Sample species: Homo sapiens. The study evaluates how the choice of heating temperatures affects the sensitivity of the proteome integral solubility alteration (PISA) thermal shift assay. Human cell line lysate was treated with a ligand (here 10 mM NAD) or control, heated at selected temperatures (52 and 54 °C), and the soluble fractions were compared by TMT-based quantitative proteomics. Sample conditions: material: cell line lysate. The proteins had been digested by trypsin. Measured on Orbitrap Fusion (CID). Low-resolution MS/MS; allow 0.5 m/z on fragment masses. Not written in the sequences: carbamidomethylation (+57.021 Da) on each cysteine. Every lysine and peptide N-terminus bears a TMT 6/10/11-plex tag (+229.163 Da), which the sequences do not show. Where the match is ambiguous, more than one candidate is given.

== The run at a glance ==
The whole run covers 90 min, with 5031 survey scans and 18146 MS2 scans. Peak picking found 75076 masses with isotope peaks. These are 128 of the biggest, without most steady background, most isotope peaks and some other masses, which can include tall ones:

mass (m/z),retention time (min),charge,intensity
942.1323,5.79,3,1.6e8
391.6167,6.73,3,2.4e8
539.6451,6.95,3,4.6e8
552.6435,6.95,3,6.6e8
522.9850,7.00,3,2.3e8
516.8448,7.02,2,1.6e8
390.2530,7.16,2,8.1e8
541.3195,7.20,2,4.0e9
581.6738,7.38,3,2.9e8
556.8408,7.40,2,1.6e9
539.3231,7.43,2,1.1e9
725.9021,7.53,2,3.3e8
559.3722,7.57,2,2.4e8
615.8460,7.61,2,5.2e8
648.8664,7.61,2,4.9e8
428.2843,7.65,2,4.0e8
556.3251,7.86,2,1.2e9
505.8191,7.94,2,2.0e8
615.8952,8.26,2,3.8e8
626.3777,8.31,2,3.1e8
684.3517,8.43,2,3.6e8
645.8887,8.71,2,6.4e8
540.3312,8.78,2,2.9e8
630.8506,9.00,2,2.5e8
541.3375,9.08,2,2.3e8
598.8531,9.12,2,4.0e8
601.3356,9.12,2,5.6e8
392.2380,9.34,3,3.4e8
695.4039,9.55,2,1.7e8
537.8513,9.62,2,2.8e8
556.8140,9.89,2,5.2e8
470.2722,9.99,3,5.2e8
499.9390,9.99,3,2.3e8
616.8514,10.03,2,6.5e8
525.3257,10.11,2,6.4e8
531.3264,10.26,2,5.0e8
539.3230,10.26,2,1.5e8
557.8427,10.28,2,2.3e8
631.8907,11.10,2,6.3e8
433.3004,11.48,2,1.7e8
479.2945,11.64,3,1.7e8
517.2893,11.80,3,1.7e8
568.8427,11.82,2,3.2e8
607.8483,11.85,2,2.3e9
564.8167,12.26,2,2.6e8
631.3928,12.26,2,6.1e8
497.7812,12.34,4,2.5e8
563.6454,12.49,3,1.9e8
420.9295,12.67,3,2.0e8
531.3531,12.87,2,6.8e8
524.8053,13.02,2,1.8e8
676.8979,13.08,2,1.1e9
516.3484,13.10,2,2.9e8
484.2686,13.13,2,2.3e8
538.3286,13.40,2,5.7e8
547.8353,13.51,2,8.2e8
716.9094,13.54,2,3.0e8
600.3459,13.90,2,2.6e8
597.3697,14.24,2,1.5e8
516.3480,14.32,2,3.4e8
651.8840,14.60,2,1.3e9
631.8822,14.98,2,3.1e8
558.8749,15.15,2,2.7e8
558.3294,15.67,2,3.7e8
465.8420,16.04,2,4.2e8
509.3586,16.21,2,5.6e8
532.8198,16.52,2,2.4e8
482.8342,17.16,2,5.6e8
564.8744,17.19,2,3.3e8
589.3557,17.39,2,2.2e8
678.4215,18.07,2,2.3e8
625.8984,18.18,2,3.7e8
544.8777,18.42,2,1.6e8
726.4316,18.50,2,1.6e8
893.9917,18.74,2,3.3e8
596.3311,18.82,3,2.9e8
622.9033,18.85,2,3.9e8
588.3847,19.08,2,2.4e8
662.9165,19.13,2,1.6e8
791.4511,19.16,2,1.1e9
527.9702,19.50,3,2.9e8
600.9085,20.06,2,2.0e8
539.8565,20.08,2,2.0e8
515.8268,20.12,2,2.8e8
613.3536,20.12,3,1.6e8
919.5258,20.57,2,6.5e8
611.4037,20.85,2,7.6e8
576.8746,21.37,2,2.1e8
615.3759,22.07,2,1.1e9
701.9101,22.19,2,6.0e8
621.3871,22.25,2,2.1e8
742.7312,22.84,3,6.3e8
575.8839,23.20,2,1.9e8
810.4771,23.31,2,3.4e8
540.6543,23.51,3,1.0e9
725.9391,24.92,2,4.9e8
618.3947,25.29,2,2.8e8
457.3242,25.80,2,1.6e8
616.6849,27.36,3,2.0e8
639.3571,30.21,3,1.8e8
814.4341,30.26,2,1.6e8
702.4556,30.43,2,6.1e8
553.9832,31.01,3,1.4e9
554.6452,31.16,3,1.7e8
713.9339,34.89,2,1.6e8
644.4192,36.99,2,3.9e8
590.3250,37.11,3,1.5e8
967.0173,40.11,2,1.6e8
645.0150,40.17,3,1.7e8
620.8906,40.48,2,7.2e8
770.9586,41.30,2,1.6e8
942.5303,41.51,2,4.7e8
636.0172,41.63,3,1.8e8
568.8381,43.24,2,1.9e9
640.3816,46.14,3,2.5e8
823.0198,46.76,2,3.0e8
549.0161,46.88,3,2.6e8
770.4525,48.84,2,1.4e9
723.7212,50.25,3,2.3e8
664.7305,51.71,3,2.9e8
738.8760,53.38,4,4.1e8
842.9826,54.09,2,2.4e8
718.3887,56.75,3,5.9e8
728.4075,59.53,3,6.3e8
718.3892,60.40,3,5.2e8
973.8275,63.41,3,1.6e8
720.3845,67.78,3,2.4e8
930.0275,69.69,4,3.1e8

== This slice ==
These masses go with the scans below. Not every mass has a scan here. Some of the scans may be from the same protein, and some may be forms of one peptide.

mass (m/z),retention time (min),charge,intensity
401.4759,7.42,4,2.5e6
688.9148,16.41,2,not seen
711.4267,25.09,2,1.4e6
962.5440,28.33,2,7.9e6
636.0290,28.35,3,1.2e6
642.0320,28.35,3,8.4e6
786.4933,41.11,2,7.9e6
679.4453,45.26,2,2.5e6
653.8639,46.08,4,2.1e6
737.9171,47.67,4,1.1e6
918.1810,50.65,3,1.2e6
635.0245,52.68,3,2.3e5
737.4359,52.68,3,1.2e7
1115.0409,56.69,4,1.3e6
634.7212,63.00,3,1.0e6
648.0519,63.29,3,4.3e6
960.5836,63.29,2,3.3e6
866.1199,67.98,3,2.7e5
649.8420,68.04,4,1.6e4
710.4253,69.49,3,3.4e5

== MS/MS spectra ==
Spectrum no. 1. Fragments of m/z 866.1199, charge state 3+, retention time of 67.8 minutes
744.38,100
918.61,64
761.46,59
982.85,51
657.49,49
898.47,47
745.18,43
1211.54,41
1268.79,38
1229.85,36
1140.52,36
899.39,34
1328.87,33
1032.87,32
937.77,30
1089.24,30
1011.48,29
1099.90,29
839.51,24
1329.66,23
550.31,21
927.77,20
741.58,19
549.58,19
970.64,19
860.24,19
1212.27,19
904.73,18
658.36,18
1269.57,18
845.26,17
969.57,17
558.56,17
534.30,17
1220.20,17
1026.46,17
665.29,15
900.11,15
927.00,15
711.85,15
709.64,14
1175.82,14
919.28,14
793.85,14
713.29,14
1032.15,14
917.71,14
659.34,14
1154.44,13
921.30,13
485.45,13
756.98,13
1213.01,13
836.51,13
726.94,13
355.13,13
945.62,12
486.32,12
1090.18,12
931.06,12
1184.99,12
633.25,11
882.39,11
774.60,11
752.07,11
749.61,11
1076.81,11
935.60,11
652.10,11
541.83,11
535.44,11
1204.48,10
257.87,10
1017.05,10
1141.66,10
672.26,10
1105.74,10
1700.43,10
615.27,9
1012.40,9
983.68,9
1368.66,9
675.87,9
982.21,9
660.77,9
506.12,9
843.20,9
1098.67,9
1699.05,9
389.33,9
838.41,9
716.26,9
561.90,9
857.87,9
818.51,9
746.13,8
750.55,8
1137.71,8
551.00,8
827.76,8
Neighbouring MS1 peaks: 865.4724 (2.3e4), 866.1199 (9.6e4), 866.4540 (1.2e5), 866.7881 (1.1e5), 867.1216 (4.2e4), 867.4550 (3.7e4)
Top candidate: SLQVSPQEMVQEIHQVLMDR (high)
Peaks accounted for: 534.30 (y4), 633.25 (y5), 761.46 (y6), 898.47 (y7), 1011.48 (y8), 1268.79 (y10), 927.00 (y15++), 970.64 (y16++), 558.56 (b3), 657.49 (b4), 744.38 (b5), 969.57 (b7), 1098.67 (b8), 1229.85 (b9), 1328.87 (b10), 665.29 (b10++), 793.85 (b12++), 1699.05 (b13), 918.61 (b14++), 982.85 (b15++), 1032.15 (b16++), 1154.44 (b18++), 1211.54 (b19++), 1140.52 (y9 or y19++), 860.24 (prec-H2O+++), 658.36 (b4 iso1), 745.18 (b5 iso1), 899.39 (y7 iso1), 1012.40 (y8 iso1)

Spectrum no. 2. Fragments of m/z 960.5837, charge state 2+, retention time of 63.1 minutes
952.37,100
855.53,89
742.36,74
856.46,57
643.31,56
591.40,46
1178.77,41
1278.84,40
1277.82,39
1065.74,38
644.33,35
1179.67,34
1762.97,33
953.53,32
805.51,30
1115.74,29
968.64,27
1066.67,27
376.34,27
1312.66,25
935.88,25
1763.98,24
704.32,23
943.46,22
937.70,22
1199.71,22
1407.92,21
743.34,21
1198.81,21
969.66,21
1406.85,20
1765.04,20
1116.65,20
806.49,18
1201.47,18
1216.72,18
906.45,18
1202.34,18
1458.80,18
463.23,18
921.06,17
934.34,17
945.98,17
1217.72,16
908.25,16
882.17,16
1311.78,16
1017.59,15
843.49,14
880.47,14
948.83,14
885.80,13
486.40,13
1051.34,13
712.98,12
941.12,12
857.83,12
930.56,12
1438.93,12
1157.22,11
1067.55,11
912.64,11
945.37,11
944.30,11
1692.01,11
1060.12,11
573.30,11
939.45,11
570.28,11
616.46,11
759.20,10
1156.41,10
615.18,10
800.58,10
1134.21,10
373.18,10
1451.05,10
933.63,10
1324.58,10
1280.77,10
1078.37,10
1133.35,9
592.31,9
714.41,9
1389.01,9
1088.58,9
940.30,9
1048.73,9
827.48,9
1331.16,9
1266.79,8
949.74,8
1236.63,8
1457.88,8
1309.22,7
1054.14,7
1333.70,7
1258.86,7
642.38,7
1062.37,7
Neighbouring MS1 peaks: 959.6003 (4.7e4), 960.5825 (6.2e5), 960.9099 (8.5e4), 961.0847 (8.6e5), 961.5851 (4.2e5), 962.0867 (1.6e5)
Top candidate: GNLEVLLFTIQSK (high)
Peaks accounted for: 376.34 (y1), 463.23 (y2), 591.40 (y3), 805.51 (y5), 1065.74 (y7), 1178.77 (y8), 1277.82 (y9), 1406.85 (y10), 643.31 (b4), 742.36 (b5), 855.53 (b6), 968.64 (b7), 1115.74 (b8), 1216.72 (b9), 1457.88 (b11), 1198.81 (b9-H2O), 1199.71 (b9-NH3), 1311.78 (b10-H2O), 373.18 (a2), 486.40 (a3), 714.41 (a5), 704.32 (y4 or y10++), 592.31 (y3 iso1), 743.34 (b5 iso1), 806.49 (y5 iso1), 856.46 (b6 iso1), 969.66 (b7 iso1), 1066.67 (y7 iso1), 1116.65 (b8 iso1), 1179.67 (y8 iso1), 1217.72 (b9 iso1), 1407.92 (y10 iso1)

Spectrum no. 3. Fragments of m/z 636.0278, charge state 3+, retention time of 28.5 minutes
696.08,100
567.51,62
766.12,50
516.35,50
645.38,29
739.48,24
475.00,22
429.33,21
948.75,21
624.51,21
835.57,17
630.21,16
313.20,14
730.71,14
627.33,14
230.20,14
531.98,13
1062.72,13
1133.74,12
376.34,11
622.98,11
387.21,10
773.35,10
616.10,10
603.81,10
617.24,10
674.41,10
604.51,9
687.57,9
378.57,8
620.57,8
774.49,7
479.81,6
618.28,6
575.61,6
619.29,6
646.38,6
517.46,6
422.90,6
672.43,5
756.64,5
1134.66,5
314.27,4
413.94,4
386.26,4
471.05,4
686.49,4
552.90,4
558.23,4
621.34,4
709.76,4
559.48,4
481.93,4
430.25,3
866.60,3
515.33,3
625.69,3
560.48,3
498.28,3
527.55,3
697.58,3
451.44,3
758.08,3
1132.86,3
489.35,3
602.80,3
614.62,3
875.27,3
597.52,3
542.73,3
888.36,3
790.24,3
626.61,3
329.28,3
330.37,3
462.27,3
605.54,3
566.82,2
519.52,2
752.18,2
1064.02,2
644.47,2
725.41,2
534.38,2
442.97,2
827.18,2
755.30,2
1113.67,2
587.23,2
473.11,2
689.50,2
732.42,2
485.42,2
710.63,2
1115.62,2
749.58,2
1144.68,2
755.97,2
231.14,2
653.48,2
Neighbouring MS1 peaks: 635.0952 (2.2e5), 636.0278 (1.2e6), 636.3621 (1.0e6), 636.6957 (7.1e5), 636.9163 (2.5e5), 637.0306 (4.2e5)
Top candidate: VITEYLNAQES[-18.0106]AK (medium)
Peaks accounted for: 376.34 (y1), 516.35 (y3), 645.38 (y4), 387.21 (y5++), 422.90 (y6++), 479.81 (y7++), 329.28 (b1), 672.43 (b4), 835.57 (b5), 948.75 (b6), 475.00 (b6++), 1062.72 (b7), 531.98 (b7++), 1133.74 (b8), 567.51 (b8++), 696.08 (b10++), 730.71 (b11++), 766.12 (b12++), 429.33 (y2-H2O), 630.21 (prec-H2O+++), 430.25 (y2-H2O iso1), 517.46 (y3 iso1), 646.38 (y4 iso1), 1134.66 (b8 iso1)

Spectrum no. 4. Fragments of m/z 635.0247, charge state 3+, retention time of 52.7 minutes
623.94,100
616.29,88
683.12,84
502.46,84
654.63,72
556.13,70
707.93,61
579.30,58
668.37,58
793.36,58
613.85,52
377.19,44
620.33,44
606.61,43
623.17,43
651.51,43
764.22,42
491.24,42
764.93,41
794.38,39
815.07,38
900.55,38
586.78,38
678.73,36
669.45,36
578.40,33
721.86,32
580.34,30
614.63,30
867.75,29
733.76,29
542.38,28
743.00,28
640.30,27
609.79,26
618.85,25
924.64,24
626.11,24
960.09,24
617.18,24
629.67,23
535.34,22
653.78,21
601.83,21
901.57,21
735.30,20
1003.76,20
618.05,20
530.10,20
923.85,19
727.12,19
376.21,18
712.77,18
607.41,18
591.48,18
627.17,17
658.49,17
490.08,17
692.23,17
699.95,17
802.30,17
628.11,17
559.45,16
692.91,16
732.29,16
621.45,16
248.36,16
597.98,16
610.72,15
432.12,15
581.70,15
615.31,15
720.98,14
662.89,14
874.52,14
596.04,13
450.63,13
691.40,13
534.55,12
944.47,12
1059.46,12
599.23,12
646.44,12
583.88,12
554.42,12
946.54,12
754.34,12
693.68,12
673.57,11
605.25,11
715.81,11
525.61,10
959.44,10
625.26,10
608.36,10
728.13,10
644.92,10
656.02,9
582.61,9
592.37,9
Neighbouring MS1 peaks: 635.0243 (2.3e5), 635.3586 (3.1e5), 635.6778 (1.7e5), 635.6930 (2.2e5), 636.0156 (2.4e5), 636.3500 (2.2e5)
Top candidate: no peptide assigned

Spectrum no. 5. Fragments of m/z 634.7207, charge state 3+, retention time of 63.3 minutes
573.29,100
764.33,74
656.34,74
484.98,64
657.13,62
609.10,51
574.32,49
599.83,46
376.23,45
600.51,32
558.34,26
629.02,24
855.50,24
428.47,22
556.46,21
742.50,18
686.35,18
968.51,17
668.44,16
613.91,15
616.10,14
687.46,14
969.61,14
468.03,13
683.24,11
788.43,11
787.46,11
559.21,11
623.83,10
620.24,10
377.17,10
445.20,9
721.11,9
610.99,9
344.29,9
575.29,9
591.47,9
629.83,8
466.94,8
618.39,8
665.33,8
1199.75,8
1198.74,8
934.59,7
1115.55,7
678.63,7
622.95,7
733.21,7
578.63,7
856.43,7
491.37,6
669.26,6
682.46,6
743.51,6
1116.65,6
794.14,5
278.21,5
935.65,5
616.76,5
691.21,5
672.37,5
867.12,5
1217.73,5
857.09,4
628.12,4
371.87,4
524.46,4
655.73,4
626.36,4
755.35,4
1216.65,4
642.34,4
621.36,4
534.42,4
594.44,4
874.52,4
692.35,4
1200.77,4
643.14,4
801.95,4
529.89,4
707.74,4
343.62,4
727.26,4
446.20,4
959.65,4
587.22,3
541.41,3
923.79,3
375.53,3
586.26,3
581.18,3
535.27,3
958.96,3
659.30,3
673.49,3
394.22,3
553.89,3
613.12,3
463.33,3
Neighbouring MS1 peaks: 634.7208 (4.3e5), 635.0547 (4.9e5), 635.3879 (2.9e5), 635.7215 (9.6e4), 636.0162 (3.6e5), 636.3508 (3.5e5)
Top candidate: no peptide assigned

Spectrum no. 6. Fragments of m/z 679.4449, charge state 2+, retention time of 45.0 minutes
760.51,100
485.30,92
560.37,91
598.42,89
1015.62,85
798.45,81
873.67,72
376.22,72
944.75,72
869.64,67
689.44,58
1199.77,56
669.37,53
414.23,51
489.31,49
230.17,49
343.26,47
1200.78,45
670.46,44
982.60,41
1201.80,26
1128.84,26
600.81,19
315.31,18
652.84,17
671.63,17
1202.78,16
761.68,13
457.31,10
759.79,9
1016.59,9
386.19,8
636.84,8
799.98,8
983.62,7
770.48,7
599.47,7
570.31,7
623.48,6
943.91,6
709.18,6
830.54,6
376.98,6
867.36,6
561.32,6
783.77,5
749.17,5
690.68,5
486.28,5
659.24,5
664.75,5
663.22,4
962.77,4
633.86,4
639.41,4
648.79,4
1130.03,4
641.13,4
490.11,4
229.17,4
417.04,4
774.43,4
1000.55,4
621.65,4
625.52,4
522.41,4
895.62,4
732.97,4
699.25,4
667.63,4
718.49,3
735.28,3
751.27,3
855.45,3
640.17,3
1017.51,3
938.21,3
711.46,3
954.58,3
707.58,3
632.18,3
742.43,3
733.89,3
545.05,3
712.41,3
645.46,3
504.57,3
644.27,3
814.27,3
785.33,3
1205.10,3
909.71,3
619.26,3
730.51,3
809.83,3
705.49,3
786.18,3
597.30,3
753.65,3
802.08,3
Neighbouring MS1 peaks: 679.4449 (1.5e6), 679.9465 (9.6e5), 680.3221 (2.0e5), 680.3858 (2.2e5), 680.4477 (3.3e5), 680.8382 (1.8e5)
Top candidate: LAALAEALK (high)
Peaks accounted for: 376.22 (y1), 489.31 (y2), 560.37 (y3), 689.44 (y4), 760.51 (y5), 873.67 (y6), 944.75 (y7), 1015.62 (y8), 343.26 (b1), 414.23 (b2), 485.30 (b3), 598.42 (b4), 669.37 (b5), 798.45 (b6), 869.64 (b7), 982.60 (b8), 742.43 (y5-H2O), 855.45 (y6-H2O), 315.31 (a1), 386.19 (a2), 457.31 (a3), 770.48 (a6), 954.58 (a8), 486.28 (b3 iso1), 561.32 (y3 iso1), 599.47 (b4 iso1), 761.68 (y5 iso1), 983.62 (b8 iso1), 1016.59 (y8 iso1)

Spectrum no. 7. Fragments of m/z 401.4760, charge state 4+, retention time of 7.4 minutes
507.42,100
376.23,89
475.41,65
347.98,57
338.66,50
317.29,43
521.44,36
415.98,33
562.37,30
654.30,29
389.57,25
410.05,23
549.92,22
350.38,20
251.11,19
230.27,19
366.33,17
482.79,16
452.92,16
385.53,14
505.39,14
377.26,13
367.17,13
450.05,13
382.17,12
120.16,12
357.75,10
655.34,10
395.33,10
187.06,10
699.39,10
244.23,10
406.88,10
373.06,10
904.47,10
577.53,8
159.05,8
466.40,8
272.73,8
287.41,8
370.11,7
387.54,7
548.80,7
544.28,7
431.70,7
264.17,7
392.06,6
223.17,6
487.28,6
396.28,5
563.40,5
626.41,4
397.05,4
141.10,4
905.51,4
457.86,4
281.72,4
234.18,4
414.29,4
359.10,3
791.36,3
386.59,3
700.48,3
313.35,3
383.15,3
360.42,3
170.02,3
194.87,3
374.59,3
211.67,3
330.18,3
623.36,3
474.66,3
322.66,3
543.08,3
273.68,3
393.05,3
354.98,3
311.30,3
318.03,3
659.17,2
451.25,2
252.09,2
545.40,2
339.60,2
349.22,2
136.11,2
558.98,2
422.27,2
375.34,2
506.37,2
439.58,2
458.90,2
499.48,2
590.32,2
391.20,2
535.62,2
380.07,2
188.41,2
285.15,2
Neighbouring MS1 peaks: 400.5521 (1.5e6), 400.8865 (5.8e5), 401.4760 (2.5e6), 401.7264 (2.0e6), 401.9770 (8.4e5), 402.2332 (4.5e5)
Top candidate: GYGFHLHGEK (high)
Peaks accounted for: 376.23 (y1), 505.39 (y2), 562.37 (y3), 699.39 (y4), 350.38 (y4++), 406.88 (y5++), 475.41 (y6++), 317.29 (y6+++), 366.33 (y7+++), 577.53 (y8++), 385.53 (y8+++), 450.05 (b2), 507.42 (b3), 654.30 (b4), 791.36 (b5), 904.47 (b6), 452.92 (b6++), 521.44 (b7++), 347.98 (b7+++), 549.92 (b8++), 410.05 (b9+++), 422.27 (a2), 120.16 (imm F), 136.11 (imm Y), 377.26 (y1 iso1), 451.25 (b2 iso1), 506.37 (y2 iso1), 563.40 (y3 iso1), 655.34 (b4 iso1), 700.48 (y4 iso1), 905.51 (b6 iso1)

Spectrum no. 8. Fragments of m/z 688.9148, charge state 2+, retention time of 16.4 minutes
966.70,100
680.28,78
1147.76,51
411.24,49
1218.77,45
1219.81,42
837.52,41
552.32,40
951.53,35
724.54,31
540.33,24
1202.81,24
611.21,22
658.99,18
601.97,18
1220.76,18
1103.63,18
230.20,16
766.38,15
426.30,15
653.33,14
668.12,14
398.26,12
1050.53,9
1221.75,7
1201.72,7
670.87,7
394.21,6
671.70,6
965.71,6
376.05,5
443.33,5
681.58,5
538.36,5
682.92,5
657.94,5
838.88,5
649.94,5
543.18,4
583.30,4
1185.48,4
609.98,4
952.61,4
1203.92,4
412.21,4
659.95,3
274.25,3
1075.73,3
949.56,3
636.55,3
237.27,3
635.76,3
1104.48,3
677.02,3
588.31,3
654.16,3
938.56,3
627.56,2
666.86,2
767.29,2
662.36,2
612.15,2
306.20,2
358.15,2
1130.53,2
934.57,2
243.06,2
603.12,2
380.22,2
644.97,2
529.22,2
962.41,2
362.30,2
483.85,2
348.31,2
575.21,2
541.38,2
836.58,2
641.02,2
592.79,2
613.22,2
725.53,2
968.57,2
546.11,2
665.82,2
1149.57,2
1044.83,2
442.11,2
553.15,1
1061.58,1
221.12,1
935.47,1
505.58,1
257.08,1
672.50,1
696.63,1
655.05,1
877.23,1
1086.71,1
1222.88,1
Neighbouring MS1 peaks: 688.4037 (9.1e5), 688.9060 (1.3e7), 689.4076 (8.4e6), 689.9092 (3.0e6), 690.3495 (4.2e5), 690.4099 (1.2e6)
Top candidate: PVNAIIEHVR (high)
Peaks accounted for: 274.25 (y2), 411.24 (y3), 653.33 (y5), 766.38 (y6), 837.52 (y7), 951.53 (y8), 1050.53 (y9), 426.30 (b2), 611.21 (b4), 724.54 (b5), 966.70 (b7), 1103.63 (b8), 552.32 (b8++), 1202.81 (b9), 601.97 (b9++), 394.21 (y3-NH3), 934.57 (y8-NH3), 949.56 (b7-NH3), 398.26 (a2), 583.30 (a4), 938.56 (a7), 540.33 (y4 or b3), 680.28 (prec-H2O++), 412.21 (y3 iso1), 612.15 (b4 iso1), 654.16 (y5 iso1), 725.53 (b5 iso1), 767.29 (y6 iso1), 935.47 (y8-NH3 iso1), 952.61 (y8 iso1), 1104.48 (b8 iso1), 1203.92 (b9 iso1)

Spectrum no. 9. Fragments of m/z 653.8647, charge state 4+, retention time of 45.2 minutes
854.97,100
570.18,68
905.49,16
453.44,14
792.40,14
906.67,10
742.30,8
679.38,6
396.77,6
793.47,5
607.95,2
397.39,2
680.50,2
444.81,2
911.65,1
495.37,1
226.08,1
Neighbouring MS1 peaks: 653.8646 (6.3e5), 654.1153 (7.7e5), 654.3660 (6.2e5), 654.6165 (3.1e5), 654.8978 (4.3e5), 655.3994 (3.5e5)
Top candidate: TSFNLLPQPSSIVLEEDHK (low)
Peaks accounted for: 742.30 (y11++), 570.18 (y13+++), 607.95 (y14+++), 679.38 (b4), 792.40 (b5), 396.77 (b5++), 905.49 (b6), 453.44 (b6++), 680.50 (b4 iso1), 793.47 (b5 iso1), 906.67 (b6 iso1)

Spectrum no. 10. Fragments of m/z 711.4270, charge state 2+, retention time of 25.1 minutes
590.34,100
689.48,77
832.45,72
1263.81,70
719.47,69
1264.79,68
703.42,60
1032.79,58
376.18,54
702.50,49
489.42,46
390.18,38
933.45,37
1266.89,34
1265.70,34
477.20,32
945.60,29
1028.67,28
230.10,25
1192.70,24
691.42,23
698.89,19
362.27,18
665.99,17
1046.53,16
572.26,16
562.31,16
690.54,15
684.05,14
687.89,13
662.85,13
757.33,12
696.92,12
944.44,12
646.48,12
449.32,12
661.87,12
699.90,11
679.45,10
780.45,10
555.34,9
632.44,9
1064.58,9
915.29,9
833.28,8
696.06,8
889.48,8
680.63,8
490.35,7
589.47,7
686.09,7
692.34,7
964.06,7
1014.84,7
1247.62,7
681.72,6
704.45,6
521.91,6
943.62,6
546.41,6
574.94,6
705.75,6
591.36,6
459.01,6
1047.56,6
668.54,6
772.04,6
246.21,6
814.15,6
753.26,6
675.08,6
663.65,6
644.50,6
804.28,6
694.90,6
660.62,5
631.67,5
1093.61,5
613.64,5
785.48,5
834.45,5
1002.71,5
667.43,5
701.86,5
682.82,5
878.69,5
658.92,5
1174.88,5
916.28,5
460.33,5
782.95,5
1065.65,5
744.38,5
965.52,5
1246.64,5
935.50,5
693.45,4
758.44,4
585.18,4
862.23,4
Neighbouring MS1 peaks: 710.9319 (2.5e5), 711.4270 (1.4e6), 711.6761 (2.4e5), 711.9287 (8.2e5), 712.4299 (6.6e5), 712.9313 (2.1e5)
Top candidate: CSLEITLK (high)
Peaks accounted for: 376.18 (y1), 489.42 (y2), 703.42 (y4), 945.60 (y6), 1032.79 (y7), 390.18 (b1), 477.20 (b2), 719.47 (b4), 933.45 (b6), 1046.53 (b7), 572.26 (b3-H2O), 362.27 (a1), 449.32 (a2), 562.31 (a3), 590.34 (y3 or b3), 832.45 (y5 or b5), 702.50 (prec-H2O++), 490.35 (y2 iso1), 704.45 (y4 iso1), 1047.56 (b7 iso1)

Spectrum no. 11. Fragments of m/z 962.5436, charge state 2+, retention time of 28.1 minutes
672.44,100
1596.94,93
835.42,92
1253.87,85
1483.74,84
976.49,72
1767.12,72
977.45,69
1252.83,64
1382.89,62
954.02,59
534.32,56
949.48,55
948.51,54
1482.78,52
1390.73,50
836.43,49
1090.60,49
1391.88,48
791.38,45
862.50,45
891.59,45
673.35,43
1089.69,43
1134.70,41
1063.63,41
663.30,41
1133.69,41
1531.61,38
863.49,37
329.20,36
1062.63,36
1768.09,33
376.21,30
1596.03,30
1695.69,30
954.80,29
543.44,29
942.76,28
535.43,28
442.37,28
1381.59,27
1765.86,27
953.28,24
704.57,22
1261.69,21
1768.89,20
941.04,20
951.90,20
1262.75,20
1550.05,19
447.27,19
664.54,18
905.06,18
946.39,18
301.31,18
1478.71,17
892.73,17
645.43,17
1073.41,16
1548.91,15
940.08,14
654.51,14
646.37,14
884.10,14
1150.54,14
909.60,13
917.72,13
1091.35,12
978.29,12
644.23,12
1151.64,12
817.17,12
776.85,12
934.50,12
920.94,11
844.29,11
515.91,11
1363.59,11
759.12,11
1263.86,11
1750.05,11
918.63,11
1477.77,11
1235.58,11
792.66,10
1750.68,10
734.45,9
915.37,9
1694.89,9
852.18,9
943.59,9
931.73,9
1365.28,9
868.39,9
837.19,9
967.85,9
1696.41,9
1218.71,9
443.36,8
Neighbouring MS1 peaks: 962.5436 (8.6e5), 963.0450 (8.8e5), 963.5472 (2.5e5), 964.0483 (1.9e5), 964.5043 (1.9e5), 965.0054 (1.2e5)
Top candidate: VITEYLNAQESAK (high)
Peaks accounted for: 376.21 (y1), 447.27 (y2), 534.32 (y3), 663.30 (y4), 791.38 (y5), 862.50 (y6), 976.49 (y7), 1089.69 (y8), 1252.83 (y9), 1381.59 (y10), 1482.78 (y11), 1596.03 (y12), 329.20 (b1), 442.37 (b2), 543.44 (b3), 672.44 (b4), 835.42 (b5), 948.51 (b6), 1062.63 (b7), 1133.69 (b8), 1261.69 (b9), 1390.73 (b10), 1477.77 (b11), 1548.91 (b12), 301.31 (a1), 954.02 (prec-H2O++), 443.36 (b2 iso1), 673.35 (b4 iso1), 836.43 (b5 iso1), 1262.75 (b9 iso1), 1391.88 (b10 iso1)

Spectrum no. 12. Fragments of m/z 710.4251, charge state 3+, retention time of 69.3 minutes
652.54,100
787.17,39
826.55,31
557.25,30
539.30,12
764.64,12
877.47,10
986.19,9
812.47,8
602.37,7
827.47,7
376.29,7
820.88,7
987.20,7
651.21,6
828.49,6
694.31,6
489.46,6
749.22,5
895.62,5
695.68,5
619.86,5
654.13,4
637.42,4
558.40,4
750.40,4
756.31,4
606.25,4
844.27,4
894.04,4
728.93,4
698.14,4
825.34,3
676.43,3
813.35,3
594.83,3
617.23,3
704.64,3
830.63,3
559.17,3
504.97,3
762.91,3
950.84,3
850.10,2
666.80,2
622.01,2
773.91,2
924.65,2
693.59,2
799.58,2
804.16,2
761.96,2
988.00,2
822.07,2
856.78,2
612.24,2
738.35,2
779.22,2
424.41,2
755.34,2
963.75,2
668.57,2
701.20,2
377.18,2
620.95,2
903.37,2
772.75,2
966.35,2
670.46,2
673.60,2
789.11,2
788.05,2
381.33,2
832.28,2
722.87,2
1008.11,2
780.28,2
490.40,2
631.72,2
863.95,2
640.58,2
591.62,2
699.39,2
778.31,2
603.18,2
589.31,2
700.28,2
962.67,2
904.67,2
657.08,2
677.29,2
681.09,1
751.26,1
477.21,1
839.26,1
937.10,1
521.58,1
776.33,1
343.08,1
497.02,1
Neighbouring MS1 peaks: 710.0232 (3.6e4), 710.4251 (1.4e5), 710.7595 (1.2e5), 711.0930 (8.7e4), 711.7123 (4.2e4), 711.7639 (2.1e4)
Top candidate: IVDGPDPENIILILK + a sodium ion in place of a proton (+21.982 Da) (site open) (fairly high)
Peaks accounted for: 376.29 (y1), 489.46 (y2), 602.37 (y3), 652.54 (y9++), 787.17 (y12++), 557.25 (b3), 826.55 (b6), 764.64 (b12++), 877.47 (b14++), 539.30 (b3-H2O), 377.18 (y1 iso1), 490.40 (y2 iso1), 558.40 (b3 iso1), 603.18 (y3 iso1), 827.47 (b6 iso1)

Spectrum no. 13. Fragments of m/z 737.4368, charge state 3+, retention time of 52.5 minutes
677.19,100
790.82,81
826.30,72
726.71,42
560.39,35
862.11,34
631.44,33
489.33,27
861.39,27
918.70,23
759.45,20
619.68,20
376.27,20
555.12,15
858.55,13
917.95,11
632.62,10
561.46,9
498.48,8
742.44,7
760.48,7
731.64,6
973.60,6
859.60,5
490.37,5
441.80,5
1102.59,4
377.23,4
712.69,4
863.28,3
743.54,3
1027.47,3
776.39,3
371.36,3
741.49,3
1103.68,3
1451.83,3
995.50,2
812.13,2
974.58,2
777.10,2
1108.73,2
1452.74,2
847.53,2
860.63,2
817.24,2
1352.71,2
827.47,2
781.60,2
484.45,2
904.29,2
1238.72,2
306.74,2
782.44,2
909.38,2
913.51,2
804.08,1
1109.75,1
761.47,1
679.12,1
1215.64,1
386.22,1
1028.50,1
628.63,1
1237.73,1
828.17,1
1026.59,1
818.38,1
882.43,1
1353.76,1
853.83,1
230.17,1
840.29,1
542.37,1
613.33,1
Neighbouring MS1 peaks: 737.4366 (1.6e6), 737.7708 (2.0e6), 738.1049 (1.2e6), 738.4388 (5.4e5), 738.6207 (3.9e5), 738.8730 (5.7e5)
Top candidate: RPEAAQLLEDVQAALK (high)
Peaks accounted for: 376.27 (y1), 489.33 (y2), 560.39 (y3), 631.44 (y4), 759.45 (y5), 858.55 (y6), 973.60 (y7), 1102.59 (y8), 441.80 (b6++), 995.50 (b7), 498.48 (b7++), 1108.73 (b8), 555.12 (b8++), 1237.73 (b9), 619.68 (b9++), 1352.71 (b10), 677.19 (b10++), 1451.83 (b11), 726.71 (b11++), 790.82 (b12++), 826.30 (b13++), 861.39 (b14++), 917.95 (b15++), 741.49 (y5-H2O), 742.44 (y5-NH3), 731.64 (prec-H2O+++), 377.23 (y1 iso1), 490.37 (y2 iso1), 561.46 (y3 iso1), 632.62 (y4 iso1), 743.54 (y5-NH3 iso1), 760.48 (y5 iso1), 859.60 (y6 iso1), 974.58 (y7 iso1), 1103.68 (y8 iso1), 1109.75 (b8 iso1), 1353.76 (b10 iso1), 1452.74 (b11 iso1)

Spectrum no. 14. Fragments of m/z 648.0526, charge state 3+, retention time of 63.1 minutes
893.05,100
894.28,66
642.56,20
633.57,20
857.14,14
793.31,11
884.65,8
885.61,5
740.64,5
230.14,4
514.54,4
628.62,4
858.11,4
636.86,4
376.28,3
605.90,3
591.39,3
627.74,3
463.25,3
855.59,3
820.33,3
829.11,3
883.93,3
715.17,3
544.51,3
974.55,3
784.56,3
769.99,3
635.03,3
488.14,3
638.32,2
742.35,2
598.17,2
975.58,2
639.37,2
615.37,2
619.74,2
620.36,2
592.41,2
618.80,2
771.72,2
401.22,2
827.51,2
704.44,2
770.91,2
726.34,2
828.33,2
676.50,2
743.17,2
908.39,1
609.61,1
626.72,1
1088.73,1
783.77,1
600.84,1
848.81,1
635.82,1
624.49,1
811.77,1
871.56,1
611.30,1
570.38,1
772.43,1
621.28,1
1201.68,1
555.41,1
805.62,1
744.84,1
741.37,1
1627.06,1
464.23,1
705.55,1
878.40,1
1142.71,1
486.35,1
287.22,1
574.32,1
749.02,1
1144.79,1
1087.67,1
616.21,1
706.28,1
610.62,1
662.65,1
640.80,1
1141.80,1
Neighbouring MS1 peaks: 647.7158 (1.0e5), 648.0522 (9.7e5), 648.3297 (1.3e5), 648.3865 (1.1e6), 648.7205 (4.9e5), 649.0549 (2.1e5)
Top candidate: no peptide assigned

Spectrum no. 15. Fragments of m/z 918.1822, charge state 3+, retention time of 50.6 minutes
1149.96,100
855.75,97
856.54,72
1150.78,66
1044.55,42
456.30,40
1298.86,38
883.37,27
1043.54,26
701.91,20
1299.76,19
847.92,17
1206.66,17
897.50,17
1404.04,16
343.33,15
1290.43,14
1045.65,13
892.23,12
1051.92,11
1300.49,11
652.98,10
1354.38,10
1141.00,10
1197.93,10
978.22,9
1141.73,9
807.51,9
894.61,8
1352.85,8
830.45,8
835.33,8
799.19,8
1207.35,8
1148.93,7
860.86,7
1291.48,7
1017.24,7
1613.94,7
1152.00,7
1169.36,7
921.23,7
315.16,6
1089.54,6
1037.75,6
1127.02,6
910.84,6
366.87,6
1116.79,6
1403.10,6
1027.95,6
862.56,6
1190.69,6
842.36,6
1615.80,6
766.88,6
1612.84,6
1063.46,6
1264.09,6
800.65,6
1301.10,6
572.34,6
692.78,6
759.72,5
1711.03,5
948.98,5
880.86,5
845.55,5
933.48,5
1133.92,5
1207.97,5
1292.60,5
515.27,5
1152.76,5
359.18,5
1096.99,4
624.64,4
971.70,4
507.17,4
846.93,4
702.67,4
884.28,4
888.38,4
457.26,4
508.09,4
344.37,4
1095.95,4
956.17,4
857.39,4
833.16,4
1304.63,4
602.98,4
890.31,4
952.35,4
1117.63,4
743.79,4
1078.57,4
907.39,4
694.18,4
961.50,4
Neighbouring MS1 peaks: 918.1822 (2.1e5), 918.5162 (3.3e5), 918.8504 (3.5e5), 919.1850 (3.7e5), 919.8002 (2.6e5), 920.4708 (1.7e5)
Top candidate: no reliable match

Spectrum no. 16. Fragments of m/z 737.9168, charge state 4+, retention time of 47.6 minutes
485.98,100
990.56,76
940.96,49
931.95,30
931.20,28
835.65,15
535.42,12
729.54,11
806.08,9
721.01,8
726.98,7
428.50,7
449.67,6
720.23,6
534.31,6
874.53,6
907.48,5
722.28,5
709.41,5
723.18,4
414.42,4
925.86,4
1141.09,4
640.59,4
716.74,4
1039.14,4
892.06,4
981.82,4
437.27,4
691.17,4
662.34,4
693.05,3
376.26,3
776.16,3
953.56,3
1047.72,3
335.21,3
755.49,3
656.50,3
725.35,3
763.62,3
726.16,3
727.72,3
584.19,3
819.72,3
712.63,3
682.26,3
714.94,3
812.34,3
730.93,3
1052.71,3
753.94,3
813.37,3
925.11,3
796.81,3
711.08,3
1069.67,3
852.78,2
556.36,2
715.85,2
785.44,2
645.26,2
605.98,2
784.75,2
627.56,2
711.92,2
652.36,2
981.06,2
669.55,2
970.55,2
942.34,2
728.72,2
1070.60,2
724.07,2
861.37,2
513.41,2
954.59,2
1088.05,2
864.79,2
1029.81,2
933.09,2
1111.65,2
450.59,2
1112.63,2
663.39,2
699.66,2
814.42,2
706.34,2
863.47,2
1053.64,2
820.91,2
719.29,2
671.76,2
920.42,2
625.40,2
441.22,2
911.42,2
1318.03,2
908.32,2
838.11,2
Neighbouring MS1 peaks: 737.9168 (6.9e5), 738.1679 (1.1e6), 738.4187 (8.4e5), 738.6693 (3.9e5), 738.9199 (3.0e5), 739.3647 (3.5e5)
Top candidate: unidentified

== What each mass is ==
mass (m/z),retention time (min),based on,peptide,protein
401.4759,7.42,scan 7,GYGFHLHGEK,NHERF1 (or a close relative)
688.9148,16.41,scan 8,PVNAIIEHVR,SND1
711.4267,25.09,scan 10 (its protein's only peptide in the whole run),CSLEITLK,RB1CC1 (rests on one peptide)
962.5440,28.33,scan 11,VITEYLNAQESAK,SND1
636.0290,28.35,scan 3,VITEYLNAQES[-18.0106]AK (uncertain),"SND1, if the peptide is right"
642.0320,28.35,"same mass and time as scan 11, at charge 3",VITEYLNAQESAK,SND1
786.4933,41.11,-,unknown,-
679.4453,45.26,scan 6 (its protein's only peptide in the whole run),LAALAEALK,SHQ1 (rests on one peptide)
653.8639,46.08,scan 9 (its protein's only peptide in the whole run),TSFNLLPQPSSIVLEEDHK (uncertain),"ZCCHC8, if the peptide is right (rests on one peptide)"
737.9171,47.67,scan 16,unknown,-
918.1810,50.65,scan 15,unknown,-
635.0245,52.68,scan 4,unknown,-
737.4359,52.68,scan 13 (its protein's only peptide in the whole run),RPEAAQLLEDVQAALK,CARS1 (rests on one peptide)
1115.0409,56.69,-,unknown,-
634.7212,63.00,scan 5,unknown,-
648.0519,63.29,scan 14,unknown,-
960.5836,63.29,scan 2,GNLEVLLFTIQSK,SPTBN1 (or a close relative)
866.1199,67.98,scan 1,SLQVSPQEMVQEIHQVLMDR,CLUH
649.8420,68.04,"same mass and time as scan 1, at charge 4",SLQVSPQEMVQEIHQVLMDR,CLUH
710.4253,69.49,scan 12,"IVDGPDPENIILILK and a sodium ion in place of a proton (+21.982 Da), position not fixed by the fragments",DNAJC13

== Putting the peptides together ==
- Scans 8 and 11: 2 peptides of Staphylococcal nuclease domain-containing protein 1 (SND1, Q7KZF4). These scans cover residues 194-203 and 874-886 of its 910 residues. Scan 3 may belong here too.